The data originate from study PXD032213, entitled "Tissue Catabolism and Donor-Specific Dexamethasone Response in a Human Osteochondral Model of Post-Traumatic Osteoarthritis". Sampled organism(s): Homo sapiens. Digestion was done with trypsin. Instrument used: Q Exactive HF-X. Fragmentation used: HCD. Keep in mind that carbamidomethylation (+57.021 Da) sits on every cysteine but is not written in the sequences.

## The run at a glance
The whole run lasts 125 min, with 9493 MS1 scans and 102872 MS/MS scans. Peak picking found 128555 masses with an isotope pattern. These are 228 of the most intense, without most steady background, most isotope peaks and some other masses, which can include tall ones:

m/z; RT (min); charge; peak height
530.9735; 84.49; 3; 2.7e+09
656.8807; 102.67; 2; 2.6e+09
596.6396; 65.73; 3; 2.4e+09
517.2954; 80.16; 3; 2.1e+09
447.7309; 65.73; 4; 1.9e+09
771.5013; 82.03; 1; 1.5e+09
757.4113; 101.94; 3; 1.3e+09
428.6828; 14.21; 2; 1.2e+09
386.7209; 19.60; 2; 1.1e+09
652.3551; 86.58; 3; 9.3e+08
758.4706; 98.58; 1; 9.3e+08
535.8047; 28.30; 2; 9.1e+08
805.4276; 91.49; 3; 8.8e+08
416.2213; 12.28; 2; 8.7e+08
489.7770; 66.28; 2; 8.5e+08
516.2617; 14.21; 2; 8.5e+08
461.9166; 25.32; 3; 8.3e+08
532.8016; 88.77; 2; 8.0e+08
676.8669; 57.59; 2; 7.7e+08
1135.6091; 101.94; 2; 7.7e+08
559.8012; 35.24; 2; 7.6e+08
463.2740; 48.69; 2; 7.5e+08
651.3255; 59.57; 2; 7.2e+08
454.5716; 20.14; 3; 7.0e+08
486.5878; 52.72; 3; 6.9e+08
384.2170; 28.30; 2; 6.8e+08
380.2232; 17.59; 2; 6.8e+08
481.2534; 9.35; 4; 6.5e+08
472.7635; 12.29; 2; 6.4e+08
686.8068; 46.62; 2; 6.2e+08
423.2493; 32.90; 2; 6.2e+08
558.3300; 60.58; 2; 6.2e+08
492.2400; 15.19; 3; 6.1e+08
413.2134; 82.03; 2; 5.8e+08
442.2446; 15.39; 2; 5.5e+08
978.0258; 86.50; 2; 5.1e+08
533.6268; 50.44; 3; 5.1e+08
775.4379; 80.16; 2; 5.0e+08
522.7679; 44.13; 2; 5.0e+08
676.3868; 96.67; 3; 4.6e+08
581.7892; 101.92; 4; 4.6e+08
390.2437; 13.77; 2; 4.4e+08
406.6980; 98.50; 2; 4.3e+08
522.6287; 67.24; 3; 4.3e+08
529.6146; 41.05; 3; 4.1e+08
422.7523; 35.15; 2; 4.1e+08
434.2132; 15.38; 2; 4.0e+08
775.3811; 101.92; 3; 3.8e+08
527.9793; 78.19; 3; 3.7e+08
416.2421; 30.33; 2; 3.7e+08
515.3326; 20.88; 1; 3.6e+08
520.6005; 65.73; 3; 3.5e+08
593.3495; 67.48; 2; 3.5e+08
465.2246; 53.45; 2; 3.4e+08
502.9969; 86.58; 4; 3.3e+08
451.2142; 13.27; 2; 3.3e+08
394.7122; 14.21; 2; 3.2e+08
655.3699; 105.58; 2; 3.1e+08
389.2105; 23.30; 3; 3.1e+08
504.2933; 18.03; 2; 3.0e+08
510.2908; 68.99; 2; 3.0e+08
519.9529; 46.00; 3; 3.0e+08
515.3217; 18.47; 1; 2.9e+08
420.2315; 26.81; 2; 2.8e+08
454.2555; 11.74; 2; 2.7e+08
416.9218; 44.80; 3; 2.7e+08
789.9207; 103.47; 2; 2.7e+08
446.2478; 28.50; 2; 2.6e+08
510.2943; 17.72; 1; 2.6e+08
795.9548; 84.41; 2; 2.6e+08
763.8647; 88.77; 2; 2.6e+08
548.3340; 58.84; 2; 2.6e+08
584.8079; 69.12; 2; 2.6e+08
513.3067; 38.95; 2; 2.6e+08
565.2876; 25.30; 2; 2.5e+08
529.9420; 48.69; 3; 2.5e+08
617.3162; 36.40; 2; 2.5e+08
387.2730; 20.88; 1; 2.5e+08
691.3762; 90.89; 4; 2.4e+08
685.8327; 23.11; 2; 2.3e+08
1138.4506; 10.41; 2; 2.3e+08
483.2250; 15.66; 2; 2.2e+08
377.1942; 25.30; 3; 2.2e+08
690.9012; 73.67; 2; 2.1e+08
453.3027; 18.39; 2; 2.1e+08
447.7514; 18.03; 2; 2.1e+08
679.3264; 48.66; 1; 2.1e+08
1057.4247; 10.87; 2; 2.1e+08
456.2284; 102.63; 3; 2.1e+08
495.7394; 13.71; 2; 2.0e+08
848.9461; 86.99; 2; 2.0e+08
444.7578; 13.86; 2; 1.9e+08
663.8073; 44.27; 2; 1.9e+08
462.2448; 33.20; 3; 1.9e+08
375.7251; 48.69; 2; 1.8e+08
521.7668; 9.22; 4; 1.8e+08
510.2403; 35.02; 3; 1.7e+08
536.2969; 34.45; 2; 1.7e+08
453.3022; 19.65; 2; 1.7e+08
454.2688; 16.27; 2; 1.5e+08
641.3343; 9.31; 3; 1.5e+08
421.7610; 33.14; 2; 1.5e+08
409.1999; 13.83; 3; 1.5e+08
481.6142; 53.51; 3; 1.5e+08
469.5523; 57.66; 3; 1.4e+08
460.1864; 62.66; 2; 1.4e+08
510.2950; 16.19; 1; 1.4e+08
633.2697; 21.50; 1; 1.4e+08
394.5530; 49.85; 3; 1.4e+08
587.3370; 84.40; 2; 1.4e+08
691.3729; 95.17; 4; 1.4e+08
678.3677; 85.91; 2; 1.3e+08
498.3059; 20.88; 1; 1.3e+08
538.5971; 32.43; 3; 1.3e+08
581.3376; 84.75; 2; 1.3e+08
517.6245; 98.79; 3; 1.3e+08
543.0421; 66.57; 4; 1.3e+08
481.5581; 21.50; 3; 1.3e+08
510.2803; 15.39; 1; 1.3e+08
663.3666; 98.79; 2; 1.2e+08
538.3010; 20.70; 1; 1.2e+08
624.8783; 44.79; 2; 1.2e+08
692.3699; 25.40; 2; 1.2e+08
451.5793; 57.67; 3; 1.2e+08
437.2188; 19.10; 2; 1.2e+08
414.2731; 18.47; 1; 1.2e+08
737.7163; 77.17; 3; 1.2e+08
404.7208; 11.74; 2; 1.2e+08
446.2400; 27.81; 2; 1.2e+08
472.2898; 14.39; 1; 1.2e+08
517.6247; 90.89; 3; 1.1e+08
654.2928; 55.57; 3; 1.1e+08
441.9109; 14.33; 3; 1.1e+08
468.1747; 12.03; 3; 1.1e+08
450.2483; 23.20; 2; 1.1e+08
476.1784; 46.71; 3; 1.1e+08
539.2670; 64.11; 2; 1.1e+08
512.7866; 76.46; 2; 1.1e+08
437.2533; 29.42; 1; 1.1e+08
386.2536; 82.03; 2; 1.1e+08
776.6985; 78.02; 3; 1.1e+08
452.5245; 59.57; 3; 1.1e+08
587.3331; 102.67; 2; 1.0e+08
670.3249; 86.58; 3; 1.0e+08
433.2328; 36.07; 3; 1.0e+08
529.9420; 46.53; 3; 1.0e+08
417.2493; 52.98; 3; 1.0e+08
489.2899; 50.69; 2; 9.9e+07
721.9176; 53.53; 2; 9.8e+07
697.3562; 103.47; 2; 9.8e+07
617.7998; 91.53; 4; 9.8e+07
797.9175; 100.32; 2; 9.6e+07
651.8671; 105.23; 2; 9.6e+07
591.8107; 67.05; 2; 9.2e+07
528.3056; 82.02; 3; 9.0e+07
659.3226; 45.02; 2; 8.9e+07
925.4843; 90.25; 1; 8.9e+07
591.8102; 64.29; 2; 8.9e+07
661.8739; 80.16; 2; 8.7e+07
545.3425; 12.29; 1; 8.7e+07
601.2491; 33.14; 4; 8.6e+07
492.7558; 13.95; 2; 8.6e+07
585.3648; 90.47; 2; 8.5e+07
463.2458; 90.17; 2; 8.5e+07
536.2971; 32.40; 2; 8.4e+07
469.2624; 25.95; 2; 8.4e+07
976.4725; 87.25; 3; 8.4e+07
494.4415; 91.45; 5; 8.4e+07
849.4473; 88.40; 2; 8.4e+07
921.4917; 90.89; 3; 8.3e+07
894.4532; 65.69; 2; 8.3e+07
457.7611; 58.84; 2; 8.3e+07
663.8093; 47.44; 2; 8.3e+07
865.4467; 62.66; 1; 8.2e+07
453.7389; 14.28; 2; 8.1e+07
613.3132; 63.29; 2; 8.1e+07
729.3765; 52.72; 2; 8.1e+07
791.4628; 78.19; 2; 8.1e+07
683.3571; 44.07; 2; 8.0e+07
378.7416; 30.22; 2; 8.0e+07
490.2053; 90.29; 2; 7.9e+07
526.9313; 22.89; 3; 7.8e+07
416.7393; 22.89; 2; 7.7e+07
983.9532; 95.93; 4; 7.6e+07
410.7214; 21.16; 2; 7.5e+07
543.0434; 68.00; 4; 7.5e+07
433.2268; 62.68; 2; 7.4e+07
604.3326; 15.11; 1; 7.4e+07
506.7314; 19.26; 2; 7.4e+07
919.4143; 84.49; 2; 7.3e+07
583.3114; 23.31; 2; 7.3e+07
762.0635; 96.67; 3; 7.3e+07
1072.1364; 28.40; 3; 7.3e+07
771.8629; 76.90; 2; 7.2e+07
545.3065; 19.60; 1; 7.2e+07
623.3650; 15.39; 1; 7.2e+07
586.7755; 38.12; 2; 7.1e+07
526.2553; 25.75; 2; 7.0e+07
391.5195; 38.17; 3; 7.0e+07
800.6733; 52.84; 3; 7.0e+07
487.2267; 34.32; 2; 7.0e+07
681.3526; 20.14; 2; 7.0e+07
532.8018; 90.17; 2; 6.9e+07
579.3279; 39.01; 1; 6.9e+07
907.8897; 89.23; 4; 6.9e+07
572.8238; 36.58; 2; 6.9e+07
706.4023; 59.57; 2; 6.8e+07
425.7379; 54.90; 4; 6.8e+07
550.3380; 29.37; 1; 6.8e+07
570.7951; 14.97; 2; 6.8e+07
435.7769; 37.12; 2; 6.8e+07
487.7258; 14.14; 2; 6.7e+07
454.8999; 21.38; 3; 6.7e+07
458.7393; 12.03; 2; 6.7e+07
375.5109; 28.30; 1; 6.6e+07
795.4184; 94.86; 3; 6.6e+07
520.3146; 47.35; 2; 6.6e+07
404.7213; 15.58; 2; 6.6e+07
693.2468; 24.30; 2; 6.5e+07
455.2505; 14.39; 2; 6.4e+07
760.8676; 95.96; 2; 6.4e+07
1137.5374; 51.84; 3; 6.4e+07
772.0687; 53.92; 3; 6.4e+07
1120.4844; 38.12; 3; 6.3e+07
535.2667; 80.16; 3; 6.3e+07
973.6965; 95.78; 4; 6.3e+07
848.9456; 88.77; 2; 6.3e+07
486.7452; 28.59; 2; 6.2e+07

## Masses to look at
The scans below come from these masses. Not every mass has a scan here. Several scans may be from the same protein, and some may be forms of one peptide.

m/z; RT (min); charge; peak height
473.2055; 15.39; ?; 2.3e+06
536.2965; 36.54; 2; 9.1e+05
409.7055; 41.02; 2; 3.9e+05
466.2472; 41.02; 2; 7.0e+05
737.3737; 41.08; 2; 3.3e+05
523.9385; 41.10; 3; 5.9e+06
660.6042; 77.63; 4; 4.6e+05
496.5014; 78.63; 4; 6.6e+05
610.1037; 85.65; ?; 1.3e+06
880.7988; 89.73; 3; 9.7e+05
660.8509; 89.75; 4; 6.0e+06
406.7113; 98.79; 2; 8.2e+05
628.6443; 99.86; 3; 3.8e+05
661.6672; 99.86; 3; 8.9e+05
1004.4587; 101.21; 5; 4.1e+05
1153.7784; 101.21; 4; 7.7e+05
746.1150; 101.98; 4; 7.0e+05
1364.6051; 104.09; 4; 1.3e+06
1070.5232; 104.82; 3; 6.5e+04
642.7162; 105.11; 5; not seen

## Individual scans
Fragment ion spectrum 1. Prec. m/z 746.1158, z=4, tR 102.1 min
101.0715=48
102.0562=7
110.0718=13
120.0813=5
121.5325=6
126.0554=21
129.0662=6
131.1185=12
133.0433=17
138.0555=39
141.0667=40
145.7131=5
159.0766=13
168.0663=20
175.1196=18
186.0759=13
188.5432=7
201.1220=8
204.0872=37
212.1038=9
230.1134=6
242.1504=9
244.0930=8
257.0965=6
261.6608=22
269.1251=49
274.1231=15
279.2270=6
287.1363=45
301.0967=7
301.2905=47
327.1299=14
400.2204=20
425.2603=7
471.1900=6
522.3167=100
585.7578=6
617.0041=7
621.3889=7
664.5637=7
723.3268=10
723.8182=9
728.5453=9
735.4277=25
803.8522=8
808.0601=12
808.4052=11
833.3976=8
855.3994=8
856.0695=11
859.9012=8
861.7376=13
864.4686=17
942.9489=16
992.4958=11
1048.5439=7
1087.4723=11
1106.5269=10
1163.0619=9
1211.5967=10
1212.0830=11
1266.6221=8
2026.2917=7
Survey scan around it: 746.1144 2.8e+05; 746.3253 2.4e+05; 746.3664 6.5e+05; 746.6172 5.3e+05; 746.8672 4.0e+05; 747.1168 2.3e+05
Top hit: GTQICPNDLVAFHDFSSDLENVPHLR, probability 99%
Protein: Prolargin (PRELP, P51888)
Identified fragments: 522.32 y4, 269.13 b3-H2O, 101.07 Q immonium, 287.14 b3, 141.07 b2-H2O, 735.43 y6, 261.66 y4 2+, 400.22 b4, 175.12 y1, 133.04 C(cam) immonium, 864.47 y7, 274.12 internal-IC, 327.13 internal-PND, 159.08 b2, 110.07 H immonium, 808.06 y21 3+, 1211.60 y21 2+, 212.10 internal-PN, 242.15 internal-QI, 1163.06 y20 2+, 244.09 internal-EN, 833.40 y14 2+, 102.06 E immonium, 1048.54 y18 2+, 425.26 y3, 621.39 y5, 230.11 internal-TQ, 120.08 F immonium

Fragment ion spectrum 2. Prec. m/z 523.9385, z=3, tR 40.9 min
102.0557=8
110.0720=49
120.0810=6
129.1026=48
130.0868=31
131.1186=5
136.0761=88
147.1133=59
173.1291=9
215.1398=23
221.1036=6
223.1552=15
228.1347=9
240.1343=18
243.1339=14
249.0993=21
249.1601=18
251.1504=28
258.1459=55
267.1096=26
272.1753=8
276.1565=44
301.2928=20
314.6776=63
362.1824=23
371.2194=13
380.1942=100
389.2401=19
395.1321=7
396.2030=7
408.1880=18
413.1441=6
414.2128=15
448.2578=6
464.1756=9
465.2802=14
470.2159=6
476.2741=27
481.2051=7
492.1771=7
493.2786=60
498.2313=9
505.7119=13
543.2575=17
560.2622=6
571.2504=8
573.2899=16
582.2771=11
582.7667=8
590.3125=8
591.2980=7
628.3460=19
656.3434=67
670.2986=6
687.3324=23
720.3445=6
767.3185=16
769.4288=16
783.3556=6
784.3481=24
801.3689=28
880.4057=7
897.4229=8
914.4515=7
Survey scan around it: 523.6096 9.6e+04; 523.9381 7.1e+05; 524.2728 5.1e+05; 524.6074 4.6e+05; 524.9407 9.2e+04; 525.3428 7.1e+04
Top hit: LEHLYLNN(-nh3)NSIEK, probability 50%; alternatively LEHLYLNNN(-nh3)SIEK, probability 20%
The peaks do not settle the modification site.
Protein: Prolargin (PRELP, P51888), if the peptide is right
Identified fragments (first sequence): 380.19 b3, 136.08 Y immonium, 656.34 b5, 493.28 b4, 147.11 y1, 258.15 y2-H2O, 110.07 H immonium, 129.10 y1-H2O, 276.16 y2, 130.09 y1-NH3, 801.37 y7, 251.15 internal-HL, 476.27 y4, 267.11 internal-EH, 784.35 y7-NH3, 362.18 b3-H2O, 687.33 y6, 215.14 a2, 249.10 internal-EH-H2O, 389.24 y3, 628.35 a5, 543.26 internal-EHLY, 769.43 b6, 573.29 y5-NH3, 223.16 internal-HL-CO, 414.21 internal-HLY, 243.13 b2, 465.28 a4, 582.28 b10-H2O 2+, 228.13 internal-LN, 590.31 y5, 102.06 E immonium, 582.77 b10-NH3 2+, 914.45 y8, 670.30 y6-NH3, 720.34 y12-NH3 2+, 413.14 internal-NN(-nh3)NS

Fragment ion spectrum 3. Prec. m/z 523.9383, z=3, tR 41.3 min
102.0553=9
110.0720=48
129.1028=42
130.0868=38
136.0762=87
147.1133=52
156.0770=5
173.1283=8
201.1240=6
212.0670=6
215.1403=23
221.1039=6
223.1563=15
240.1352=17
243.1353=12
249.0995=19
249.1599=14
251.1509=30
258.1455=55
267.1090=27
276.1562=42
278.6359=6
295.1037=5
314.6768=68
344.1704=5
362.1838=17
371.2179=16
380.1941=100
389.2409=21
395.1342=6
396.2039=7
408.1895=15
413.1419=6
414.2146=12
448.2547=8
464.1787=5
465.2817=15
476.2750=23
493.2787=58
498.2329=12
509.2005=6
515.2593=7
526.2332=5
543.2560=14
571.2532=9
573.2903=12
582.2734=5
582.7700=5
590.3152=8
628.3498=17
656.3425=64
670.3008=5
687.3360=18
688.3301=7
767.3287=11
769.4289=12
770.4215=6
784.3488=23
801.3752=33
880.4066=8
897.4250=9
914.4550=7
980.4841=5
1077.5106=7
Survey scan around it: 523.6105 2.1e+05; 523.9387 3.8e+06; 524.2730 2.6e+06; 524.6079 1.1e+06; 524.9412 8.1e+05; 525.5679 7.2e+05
Top hit: LEHLYLNN(-nh3)NSIEK, probability 65%; alternatively LEHLYLNNN(-nh3)SIEK, probability 5%
The peaks do not settle the modification site.
Protein: Prolargin (PRELP, P51888), if the peptide is right
Identified fragments (first sequence): 380.19 b3, 136.08 Y immonium, 656.34 b5, 493.28 b4, 258.15 y2-H2O, 147.11 y1, 110.07 H immonium, 276.16 y2, 129.10 y1-H2O, 130.09 y1-NH3, 801.38 y7, 251.15 internal-HL, 267.11 internal-EH, 215.14 a2, 476.28 y4, 784.35 y7-NH3, 389.24 y3, 249.10 internal-EH-H2O, 687.34 y6, 628.35 a5, 362.18 b3-H2O, 223.16 internal-HL-CO, 465.28 a4, 543.26 internal-EHLY, 769.43 b6, 243.14 b2, 573.29 y5-NH3, 414.21 internal-HLY, 102.06 E immonium, 897.43 y8-NH3, 173.13 internal-SI-CO, 590.32 y5, 914.46 y8, 201.12 internal-SI, 413.14 internal-NN(-nh3)NS, 212.07 internal-NN(-nh3), 582.77 b10-NH3 2+, 344.17 y6 2+, 670.30 y6-NH3, 582.27 b10-H2O 2+, 980.48 b8

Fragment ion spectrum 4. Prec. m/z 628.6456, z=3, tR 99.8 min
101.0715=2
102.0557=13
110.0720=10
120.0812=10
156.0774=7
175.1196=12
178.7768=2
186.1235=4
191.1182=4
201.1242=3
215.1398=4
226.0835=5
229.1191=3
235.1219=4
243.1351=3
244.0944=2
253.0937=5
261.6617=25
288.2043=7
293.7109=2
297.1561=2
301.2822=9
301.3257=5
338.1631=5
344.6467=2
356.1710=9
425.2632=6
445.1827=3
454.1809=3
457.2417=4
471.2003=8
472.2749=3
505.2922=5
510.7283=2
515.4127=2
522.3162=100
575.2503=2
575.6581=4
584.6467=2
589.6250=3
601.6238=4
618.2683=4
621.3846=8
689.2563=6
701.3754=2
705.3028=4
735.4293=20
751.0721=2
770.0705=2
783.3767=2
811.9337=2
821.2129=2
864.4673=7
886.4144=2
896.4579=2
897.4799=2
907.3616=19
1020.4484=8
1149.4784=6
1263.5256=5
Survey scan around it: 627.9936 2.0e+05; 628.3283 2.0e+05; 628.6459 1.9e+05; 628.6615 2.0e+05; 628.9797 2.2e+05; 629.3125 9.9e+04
Relative to scan 1, this peptide measures about 1097.52 Da lighter. The peaks in common include scan 1's y1, y3, y4, y4 2+, y5, y6 and y7.
Top hit: AFHDFSSDLENVPHLR, probability 99%
Protein: Prolargin (PRELP, P51888)
Identified fragments: 522.32 y4, 261.66 y4 2+, 735.43 y6, 907.36 b8, 102.06 E immonium, 175.12 y1, 110.07 H immonium, 120.08 F immonium, 356.17 b3, 1020.45 b9, 621.38 y5, 471.20 b4, 288.20 y2, 864.47 y7, 1149.48 b10, 425.26 y3, 226.08 internal-EN-H2O, 505.29 y4-NH3, 1263.53 b11, 253.09 internal-HD, 338.16 b3-H2O, 618.27 b5, 235.12 internal-PH, 215.14 internal-LE-CO, 705.30 b6, 191.12 a2, 454.18 b8 2+, 229.12 internal-DL, 445.18 b8-H2O 2+, 243.14 internal-LE, 201.12 internal-DL-CO, 510.73 b9 2+, 575.25 b10 2+, 244.09 internal-EN

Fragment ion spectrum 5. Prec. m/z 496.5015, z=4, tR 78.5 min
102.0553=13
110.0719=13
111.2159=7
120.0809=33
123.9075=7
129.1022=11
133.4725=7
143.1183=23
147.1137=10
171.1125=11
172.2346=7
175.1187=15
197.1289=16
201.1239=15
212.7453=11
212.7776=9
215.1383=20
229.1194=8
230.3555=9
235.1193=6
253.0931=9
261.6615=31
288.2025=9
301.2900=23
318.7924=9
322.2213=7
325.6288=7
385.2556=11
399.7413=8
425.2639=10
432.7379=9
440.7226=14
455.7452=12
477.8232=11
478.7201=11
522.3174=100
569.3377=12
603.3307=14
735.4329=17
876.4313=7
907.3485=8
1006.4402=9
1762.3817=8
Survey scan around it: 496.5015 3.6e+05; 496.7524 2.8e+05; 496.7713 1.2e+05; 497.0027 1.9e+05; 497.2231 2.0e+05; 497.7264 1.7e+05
Against scan 4, the neutral mass is about 99.06 Da heavier. Recurring here: scan 4's y1, y2, y3, y4, y4 2+ and y6. Moved by the same mass: scan 4's b8 to 1006.44 (b9 here).
Top hit: VAFHDFSSDLENVPHLR, probability 99%
Protein: Prolargin (PRELP, P51888)
Identified fragments: 522.32 y4, 120.08 F immonium, 261.66 y4 2+, 143.12 a2, 735.43 y6, 197.13 internal-VP, 201.12 internal-DL-CO, 175.12 y1, 102.06 E immonium, 110.07 H immonium, 171.11 b2, 425.26 y3, 432.74 y7 2+, 253.09 internal-HD, 288.20 y2, 1006.44 b9, 229.12 internal-DL, 235.12 internal-PH

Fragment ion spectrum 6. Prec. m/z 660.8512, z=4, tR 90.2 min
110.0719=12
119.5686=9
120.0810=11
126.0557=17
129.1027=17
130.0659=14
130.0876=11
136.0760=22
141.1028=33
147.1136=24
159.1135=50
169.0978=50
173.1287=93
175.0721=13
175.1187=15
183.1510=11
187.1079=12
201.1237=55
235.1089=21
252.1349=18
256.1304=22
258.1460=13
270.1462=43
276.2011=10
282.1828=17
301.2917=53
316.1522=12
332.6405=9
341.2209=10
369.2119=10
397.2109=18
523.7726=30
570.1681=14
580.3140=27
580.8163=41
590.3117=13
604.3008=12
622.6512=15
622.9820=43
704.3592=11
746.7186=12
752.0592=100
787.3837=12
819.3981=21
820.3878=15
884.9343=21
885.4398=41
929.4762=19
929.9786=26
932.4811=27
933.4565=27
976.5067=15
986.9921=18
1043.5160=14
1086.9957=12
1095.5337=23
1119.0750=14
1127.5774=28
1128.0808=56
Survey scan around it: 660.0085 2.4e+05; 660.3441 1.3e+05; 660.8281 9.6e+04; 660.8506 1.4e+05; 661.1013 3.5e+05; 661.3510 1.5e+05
Top hit: ISSVPAIN(deam)NRLEHLYLN(deam)NNSIEK, probability 60%; alternatively ISSVPAINN(deam)RLEHLYLN(deam)NNSIEK, probability 25%; alternatively ISSVPAIN(deam)NRLEHLYLNN(deam)NSIEK, probability 5%
The peaks do not settle the modification site.
Protein: Prolargin (PRELP, P51888)
Identified fragments (first sequence): 752.06 y19 3+, 173.13 a2, 1128.08 y19 2+ isotope, 201.12 b2, 159.11 internal-SV-CO, 169.10 internal-PA, 270.15 b3-H2O, 141.10 internal-PA-CO, 1127.58 y19 2+, 932.48 y8, 929.98 y15 2+ isotope, 147.11 y1, 1095.53 y9, 136.08 Y immonium, 819.40 y7, 929.48 y15 2+, 986.99 y16 2+, 397.21 internal-PAIN(deam), 282.18 internal-PAI, 129.10 y1-H2O, 130.07 y2-NH3 2+, 1043.52 y17 2+, 1119.08 y19-NH3 2+, 175.07 internal-SS, 258.15 y2-H2O, 590.31 y5, 187.11 internal-SV, 110.07 H immonium, 704.36 y6, 130.09 y1-NH3, 369.21 b4-H2O

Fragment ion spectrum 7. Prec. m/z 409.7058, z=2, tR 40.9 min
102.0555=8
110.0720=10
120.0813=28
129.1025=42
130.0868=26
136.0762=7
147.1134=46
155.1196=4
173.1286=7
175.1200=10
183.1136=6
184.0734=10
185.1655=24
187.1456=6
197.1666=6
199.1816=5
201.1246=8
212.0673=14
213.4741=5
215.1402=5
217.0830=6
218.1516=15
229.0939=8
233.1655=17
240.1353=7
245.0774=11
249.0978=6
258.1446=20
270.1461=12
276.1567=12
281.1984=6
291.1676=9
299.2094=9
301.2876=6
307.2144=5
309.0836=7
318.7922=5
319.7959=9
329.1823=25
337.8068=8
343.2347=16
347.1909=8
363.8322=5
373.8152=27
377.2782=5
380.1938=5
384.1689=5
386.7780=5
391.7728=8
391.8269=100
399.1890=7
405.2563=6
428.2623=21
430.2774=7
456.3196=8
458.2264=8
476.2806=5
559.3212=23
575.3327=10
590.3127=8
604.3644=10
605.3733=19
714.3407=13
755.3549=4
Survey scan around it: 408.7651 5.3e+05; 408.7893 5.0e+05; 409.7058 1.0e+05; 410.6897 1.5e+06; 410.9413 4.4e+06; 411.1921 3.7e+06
Top hit: NNNSIEK, probability 95%
Protein: Prolargin (PRELP, P51888)
Identified fragments: 147.11 y1, 129.10 y1-H2O, 130.09 y1-NH3, 258.14 y2-H2O, 212.07 b2-NH3, 276.16 y2, 102.06 E immonium, 229.09 b2, 590.31 y5

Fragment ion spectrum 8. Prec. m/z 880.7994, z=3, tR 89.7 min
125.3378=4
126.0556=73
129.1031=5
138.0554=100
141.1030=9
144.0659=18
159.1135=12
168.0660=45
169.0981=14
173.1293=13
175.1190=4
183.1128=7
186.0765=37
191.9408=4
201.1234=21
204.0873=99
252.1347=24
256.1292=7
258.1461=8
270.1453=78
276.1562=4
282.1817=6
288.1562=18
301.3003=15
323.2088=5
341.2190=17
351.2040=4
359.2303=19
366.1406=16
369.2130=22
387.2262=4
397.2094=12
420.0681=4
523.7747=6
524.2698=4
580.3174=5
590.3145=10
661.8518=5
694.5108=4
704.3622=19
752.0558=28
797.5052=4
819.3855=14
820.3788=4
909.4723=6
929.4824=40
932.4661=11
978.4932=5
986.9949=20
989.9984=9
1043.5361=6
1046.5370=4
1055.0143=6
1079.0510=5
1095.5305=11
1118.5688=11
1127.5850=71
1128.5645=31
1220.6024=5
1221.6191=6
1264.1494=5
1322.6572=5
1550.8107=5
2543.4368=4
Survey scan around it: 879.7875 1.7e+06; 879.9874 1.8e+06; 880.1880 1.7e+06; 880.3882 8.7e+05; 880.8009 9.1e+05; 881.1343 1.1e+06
Top hit: ISSVPAIN(deam)NRLEHLYLN(deam)NNSIEK, probability 95%
Protein: Prolargin (PRELP, P51888)
Identified fragments: 270.15 b3-H2O, 1127.59 y19 2+, 929.48 y15 2+, 369.21 b4-H2O, 201.12 b2, 986.99 y16 2+, 359.23 a4, 704.36 y6, 288.16 b3, 819.39 y7, 173.13 a2, 397.21 internal-PAIN(deam), 1095.53 y9, 1118.57 y19-H2O 2+, 932.47 y8, 590.31 y5, 258.15 y2-H2O, 183.11 b2-H2O, 1043.54 y17 2+, 282.18 internal-PAI, 1264.15 y22 2+, 129.10 y1-H2O, 1079.05 y18 2+, 978.49 y16-NH3 2+, 387.23 b4, 276.16 y2

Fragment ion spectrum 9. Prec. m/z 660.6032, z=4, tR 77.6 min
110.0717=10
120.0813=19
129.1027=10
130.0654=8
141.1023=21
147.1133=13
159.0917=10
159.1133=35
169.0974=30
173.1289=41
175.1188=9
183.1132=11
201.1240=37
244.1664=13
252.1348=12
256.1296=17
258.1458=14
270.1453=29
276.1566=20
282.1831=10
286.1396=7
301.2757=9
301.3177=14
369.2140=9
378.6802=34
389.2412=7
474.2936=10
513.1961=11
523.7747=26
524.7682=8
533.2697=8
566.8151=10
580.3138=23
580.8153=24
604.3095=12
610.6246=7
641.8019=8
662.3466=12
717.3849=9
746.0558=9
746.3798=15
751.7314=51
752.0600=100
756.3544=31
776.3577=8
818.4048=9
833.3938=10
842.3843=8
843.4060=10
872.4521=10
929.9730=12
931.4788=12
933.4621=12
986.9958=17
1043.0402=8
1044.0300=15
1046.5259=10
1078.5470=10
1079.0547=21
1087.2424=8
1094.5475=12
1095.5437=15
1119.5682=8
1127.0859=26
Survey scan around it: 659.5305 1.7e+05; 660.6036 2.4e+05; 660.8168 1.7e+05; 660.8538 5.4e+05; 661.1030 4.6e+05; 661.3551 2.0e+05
Top hit: ISSVPAINN(deam)RLEHLYLNNNSIEK, probability 40%; alternatively ISSVPAIN(deam)NRLEHLYLNNNSIEK, probability 40%; alternatively ISSVPAINNR(cit)LEHLYLNNNSIEK, probability 5%
The peaks do not settle the modification site.
Protein: Prolargin (PRELP, P51888)
Identified fragments (first sequence): 752.06 y19 3+ isotope, 751.73 y19 3+, 173.13 a2, 201.12 b2, 270.15 b3-H2O, 1127.09 y19 2+, 1079.05 y18 2+ isotope, 276.16 y2, 1095.54 y9 isotope, 258.15 y2-H2O, 147.11 y1, 1094.55 y9, 931.48 y8, 183.11 b2-H2O, 129.10 y1-H2O, 1078.55 y18 2+, 282.18 internal-PAI, 110.07 H immonium, 369.21 b4-H2O, 818.40 y7, 1043.04 y17 2+, 389.24 y3

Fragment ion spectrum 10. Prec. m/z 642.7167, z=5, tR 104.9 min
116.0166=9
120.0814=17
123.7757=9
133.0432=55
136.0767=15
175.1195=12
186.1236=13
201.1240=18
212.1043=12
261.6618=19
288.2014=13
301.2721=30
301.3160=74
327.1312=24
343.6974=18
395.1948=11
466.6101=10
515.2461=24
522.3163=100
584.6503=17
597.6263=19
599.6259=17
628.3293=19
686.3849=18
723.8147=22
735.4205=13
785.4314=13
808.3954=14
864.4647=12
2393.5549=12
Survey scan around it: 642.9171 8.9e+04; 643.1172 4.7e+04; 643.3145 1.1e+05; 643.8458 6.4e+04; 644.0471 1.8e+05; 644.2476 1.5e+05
Relative to scan 1, this peptide measures about 228.11 Da heavier. Recurring here: scan 1's y1, y4, y4 2+, y6 and y7. Moved by the same mass: scan 1's b3 to 515.25 (b5 here), b4 to 628.33 (b6 here).
Top hit: IN(deam)GTQICPNDLVAFHDFSSDLENVPHLR, probability 85%
Protein: Prolargin (PRELP, P51888)
Identified fragments: 522.32 y4, 133.04 C(cam) immonium, 327.13 internal-PND, 515.25 b5, 628.33 b6, 261.66 y4 2+, 201.12 a2, 120.08 F immonium, 735.42 y6, 288.20 y2, 864.46 y7, 175.12 y1

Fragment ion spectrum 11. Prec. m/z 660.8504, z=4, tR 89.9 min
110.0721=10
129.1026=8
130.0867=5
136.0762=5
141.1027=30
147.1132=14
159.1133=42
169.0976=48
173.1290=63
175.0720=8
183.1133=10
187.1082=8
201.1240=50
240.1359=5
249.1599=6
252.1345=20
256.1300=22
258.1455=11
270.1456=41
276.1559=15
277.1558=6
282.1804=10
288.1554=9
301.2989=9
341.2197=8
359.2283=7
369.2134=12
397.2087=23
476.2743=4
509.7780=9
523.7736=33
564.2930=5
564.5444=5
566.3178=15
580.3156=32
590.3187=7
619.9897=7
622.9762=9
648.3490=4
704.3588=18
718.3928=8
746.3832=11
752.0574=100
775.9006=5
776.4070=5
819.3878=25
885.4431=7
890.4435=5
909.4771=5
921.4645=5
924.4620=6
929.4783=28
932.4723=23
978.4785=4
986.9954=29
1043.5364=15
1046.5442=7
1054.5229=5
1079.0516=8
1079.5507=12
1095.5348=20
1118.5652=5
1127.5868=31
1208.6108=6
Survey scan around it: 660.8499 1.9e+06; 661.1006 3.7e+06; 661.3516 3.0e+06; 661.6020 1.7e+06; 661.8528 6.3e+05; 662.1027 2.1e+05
The same neutral mass as scan 8, in a different charge state and at about the same time. Recurring here: scan 8's y7, y8, y9, y15 2+, y16 2+, y17 2+, y18 2+ and y19 2+.
Top hit: ISSVPAIN(deam)NRLEHLYLN(deam)NNSIEK, probability 90%; alternatively ISSVPAINN(deam)RLEHLYLN(deam)NNSIEK, probability 5%
The peaks do not settle the modification site.
Protein: Prolargin (PRELP, P51888)
Identified fragments (first sequence): 752.06 y19 3+, 173.13 a2, 201.12 b2, 169.10 internal-PA, 159.11 internal-SV-CO, 270.15 b3-H2O, 1127.59 y19 2+, 141.10 internal-PA-CO, 987.00 y16 2+, 929.48 y15 2+, 819.39 y7, 932.47 y8, 397.21 internal-PAIN(deam), 1095.53 y9, 704.36 y6, 276.16 y2, 1043.54 y17 2+, 147.11 y1, 1079.55 y18 2+ isotope, 369.21 b4-H2O, 258.15 y2-H2O, 282.18 internal-PAI, 110.07 H immonium, 183.11 b2-H2O, 288.16 b3, 175.07 internal-SS, 129.10 y1-H2O, 187.11 internal-SV, 1079.05 y18 2+, 619.99 y15 3+, 590.32 y5, 249.16 internal-LY-CO, 277.16 internal-LY, 1208.61 y10, 136.08 Y immonium, 1118.57 y19-H2O 2+, 130.09 y1-NH3, 648.35 b12 2+, 978.48 y16-NH3 2+, 476.27 y4

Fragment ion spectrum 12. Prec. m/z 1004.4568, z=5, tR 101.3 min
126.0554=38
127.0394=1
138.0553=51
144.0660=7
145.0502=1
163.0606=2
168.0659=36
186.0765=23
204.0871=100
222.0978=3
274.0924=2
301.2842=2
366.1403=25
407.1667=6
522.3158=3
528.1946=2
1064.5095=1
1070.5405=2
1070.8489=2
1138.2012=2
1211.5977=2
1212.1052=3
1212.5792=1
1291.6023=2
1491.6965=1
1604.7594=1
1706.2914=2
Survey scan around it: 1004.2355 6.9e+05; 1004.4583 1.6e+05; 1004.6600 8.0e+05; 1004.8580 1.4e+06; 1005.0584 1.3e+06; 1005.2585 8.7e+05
Top hit: not identified

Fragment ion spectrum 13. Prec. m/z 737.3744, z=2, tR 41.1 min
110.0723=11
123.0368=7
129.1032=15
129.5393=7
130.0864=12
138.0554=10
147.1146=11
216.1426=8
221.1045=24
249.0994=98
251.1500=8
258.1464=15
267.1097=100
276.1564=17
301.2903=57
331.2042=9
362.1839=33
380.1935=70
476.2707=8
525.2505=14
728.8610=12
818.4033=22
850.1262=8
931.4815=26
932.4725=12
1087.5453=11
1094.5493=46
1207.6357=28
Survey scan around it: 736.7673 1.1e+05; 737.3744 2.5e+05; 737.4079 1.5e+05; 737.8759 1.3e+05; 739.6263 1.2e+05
Compared with scan 11, this peptide measures about 1166.64 Da lighter. The peaks in common include scan 11's y1, y2 and y4.
Top hit: EHLYLNNNSIEK, probability 99%
Protein: Prolargin (PRELP, P51888)
Identified fragments: 267.11 b2, 249.10 b2-H2O, 380.19 b3, 1094.55 y9, 362.18 b3-H2O, 1207.64 y10, 931.48 y8, 818.40 y7, 276.16 y2, 129.10 y1-H2O, 258.15 y2-H2O, 525.25 b4-H2O, 130.09 y1-NH3, 728.86 p-NH3 2+, 147.11 y1, 110.07 H immonium, 476.27 y4, 251.15 internal-HL

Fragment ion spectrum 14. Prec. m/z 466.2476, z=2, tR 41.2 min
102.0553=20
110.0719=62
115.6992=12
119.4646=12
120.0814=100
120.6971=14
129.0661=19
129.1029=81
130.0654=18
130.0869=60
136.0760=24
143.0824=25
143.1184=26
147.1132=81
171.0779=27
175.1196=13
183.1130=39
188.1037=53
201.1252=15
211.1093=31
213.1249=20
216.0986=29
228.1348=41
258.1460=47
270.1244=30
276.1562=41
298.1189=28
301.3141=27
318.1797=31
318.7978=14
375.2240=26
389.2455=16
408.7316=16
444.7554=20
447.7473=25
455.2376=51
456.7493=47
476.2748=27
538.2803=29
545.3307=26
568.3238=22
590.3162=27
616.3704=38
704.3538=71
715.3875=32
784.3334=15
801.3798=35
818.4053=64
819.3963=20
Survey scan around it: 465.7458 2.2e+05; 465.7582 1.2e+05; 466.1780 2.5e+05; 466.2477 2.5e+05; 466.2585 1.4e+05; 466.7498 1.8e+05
Compared with scan 7, the neutral mass is about 113.08 Da heavier. Shared peaks include scan 7's y1, y2 and y5.
Top hit: LNNNSIEK, probability 99%
Protein: Prolargin (PRELP, P51888)
Identified fragments: 147.11 y1, 129.10 y1-H2O, 704.35 y6, 818.41 y7, 130.09 y1-NH3, 258.15 y2-H2O, 276.16 y2, 228.13 b2, 801.38 y7-NH3, 211.11 b2-NH3, 476.27 y4, 590.32 y5, 102.06 E immonium, 389.25 y3

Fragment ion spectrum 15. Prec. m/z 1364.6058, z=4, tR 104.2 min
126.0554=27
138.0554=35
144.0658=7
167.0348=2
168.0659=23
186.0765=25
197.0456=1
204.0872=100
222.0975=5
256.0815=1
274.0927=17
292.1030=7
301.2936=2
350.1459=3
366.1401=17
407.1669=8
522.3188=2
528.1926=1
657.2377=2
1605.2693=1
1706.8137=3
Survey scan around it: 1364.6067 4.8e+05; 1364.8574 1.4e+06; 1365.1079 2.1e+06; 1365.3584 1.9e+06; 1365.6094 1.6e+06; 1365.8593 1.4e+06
Top hit: unidentified

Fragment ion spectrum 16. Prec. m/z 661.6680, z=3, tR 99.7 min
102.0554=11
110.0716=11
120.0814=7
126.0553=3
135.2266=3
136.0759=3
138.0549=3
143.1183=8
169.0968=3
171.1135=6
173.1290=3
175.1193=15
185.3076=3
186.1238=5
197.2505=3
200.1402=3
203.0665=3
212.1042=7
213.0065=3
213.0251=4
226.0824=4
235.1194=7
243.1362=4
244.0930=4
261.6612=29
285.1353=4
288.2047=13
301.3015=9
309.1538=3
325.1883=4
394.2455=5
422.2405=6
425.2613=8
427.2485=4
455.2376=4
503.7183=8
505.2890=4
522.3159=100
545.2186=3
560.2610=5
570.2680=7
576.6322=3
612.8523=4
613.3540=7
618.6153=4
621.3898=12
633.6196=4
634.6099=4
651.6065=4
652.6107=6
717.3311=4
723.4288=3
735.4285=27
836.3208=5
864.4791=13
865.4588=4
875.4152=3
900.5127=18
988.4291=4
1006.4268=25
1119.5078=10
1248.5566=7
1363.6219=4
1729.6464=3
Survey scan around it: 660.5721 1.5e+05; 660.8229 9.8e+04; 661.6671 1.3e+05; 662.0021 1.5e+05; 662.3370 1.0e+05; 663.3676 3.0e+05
The same neutral mass as scan 5, at another charge, but 21 min later. The peaks in common include that scan's b2, b9, y1, y2, y3, y4, y4 2+ and y6.
Top hit: VAFHDFSSDLENVPHLR, probability 99%
Protein: Prolargin (PRELP, P51888)
Identified fragments: 522.32 y4, 261.66 y4 2+, 735.43 y6, 1006.43 b9, 175.12 y1, 288.20 y2, 864.48 y7, 621.39 y5, 110.07 H immonium, 102.06 E immonium, 1119.51 b10, 503.72 b9 2+, 425.26 y3, 143.12 a2, 1248.56 b11, 235.12 internal-PH, 120.08 F immonium, 570.27 b5, 171.11 b2, 560.26 b10 2+, 427.25 a4, 505.29 y4-NH3, 243.14 internal-LE, 988.43 b9-H2O, 717.33 b6, 455.24 b4, 226.08 internal-EN-H2O, 285.14 internal-FH, 244.09 internal-EN, 203.07 internal-SD

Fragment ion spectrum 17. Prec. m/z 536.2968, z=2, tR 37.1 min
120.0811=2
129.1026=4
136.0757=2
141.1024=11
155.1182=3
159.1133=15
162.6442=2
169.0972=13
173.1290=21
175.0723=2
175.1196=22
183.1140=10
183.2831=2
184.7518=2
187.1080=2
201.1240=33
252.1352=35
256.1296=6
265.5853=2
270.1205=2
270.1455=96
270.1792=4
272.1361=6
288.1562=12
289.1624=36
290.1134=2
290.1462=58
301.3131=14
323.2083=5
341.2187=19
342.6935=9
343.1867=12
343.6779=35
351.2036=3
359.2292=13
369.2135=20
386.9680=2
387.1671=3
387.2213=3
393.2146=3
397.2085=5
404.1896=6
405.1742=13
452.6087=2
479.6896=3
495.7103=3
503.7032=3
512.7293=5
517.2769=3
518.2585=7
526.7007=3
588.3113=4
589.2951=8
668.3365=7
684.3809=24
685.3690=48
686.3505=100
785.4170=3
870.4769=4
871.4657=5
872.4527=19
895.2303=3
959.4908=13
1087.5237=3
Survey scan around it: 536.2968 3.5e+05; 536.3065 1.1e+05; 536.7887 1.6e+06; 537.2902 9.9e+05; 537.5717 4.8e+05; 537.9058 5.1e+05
Relative to scan 11, the neutral mass is about 1568.79 Da lighter. Recurring here: scan 11's b2 and b3. Shifted by that mass, divided by the ion's charge: scan 11's y19 2+ to 343.19 (y6 2+ here).
Top hit: ISSVPAIN(deam)NR, probability 98%
Protein: Prolargin (PRELP, P51888)
Identified fragments: 270.15 b3-H2O, 685.37 y6, 289.16 y2, 201.12 b2, 175.12 y1, 173.13 a2, 369.21 b4-H2O, 159.11 internal-SV-CO, 359.23 a4, 169.10 internal-PA, 288.16 b3, 343.19 y6 2+, 141.10 internal-PA-CO, 183.11 b2-H2O, 668.34 y6-NH3, 404.19 y3, 272.14 y2-NH3, 871.47 y8, 397.21 internal-PAIN(deam), 588.31 y5, 387.17 y3-NH3, 517.28 y4, 387.22 b4, 187.11 internal-SV, 175.07 internal-SS

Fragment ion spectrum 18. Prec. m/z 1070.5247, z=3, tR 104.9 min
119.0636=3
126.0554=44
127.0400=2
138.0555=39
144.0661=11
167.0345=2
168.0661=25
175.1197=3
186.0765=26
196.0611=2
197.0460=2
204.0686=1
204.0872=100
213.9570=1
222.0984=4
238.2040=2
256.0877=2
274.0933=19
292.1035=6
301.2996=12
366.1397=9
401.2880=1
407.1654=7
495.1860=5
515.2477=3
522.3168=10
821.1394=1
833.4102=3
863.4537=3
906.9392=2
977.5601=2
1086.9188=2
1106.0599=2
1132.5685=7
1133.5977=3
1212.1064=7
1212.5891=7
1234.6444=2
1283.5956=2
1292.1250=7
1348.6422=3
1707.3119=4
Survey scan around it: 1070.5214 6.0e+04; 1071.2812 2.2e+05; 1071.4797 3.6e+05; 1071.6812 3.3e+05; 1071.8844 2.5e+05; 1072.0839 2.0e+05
Compared with scan 1, the neutral mass is about 228.12 Da heavier. Recurring here: that scan's y1, y4 and y14 2+.
Top hit: INGTQICPN(deam)DLVAFHDFSSDLENVPHLR, probability 75%; alternatively IN(deam)GTQICPNDLVAFHDFSSDLENVPHLR, probability 10%
The peaks do not settle the modification site.
Protein: Prolargin (PRELP, P51888)
Identified fragments (first sequence): 522.32 y4, 1292.13 y22 2+, 1212.11 y21 2+, 833.41 y14 2+, 175.12 y1, 1348.64 y23 2+, 1283.60 y22-NH3 2+, 1106.06 y19 2+, 906.94 y15 2+, 977.56 y8

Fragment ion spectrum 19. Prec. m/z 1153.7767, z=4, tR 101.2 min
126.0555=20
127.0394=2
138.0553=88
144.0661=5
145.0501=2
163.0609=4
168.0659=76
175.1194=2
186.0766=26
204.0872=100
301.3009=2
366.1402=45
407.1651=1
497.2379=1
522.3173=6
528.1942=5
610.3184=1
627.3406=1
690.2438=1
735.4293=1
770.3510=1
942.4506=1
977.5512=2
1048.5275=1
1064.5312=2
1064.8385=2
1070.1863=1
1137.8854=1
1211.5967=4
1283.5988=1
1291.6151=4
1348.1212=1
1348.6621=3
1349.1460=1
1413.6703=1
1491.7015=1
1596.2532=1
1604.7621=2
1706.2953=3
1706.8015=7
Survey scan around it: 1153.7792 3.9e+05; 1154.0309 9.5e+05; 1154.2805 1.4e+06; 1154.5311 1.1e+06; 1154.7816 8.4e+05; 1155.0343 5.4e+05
Top hit: INGTQICPNDLVAFHDFSSDLENVPHLR, glycosylated (about 1404 Da of glycan, composition uncertain), probability 90%
Protein: Prolargin (PRELP, P51888)
Identified fragments: 204.09 HexNAc, 138.06 HexNAc fragment, 168.07 HexNAc-2H2O, 366.14 HexHexNAc, 186.08 HexNAc-H2O, 1706.80 Y1 2+ isotope, 522.32 y4, 528.19 Hex2HexNAc, 144.07 HexNAc fragment, 1291.62 y22 2+, 1211.60 y21 2+, 1706.30 Y1 2+, 1604.76 Y0 2+, 175.12 y1, 977.55 y8, 942.45 y16 2+, 497.24 b5-NH3, 1137.89 Y1 3+, 1070.19 Y0 3+, 627.34 b6, 610.32 b6-NH3, 1048.53 y18 2+, 770.35 b7-NH3, 735.43 y6

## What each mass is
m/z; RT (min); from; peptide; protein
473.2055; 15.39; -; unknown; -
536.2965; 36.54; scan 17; ISSVPAIN(deam)NR; PRELP
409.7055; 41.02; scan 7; NNNSIEK; PRELP
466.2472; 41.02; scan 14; LNNNSIEK; PRELP
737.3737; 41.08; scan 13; EHLYLNNNSIEK; PRELP
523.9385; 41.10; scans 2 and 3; LEHLYLNN(-nh3)NSIEK (uncertain); PRELP, if the peptide is right
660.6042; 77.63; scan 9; ISSVPAINN(deam)RLEHLYLNNNSIEK (site uncertain); PRELP
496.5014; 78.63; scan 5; VAFHDFSSDLENVPHLR; PRELP
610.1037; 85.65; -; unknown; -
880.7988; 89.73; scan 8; ISSVPAIN(deam)NRLEHLYLN(deam)NNSIEK; PRELP
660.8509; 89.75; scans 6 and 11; ISSVPAIN(deam)NRLEHLYLN(deam)NNSIEK (site uncertain); PRELP
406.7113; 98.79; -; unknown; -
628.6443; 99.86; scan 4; AFHDFSSDLENVPHLR; PRELP
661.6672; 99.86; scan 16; VAFHDFSSDLENVPHLR; PRELP
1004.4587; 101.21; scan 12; unknown; -
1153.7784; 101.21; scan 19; INGTQICPNDLVAFHDFSSDLENVPHLR carrying about 1404 Da of N-glycan of unsettled composition; PRELP
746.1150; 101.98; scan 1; GTQICPNDLVAFHDFSSDLENVPHLR; PRELP
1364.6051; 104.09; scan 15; unknown; -
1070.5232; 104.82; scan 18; INGTQICPN(deam)DLVAFHDFSSDLENVPHLR (site uncertain); PRELP
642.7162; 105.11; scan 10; IN(deam)GTQICPNDLVAFHDFSSDLENVPHLR; PRELP

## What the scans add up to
- Scans 1, 4, 5, 6, 7, 8, 9, 10, 11, 13, 14, 16, 17, 18 and 19: 9 peptides of Prolargin (PRELP, P51888). These scans cover residues 303-353 of its 382 residues. Scans 2 and 3 may belong here too.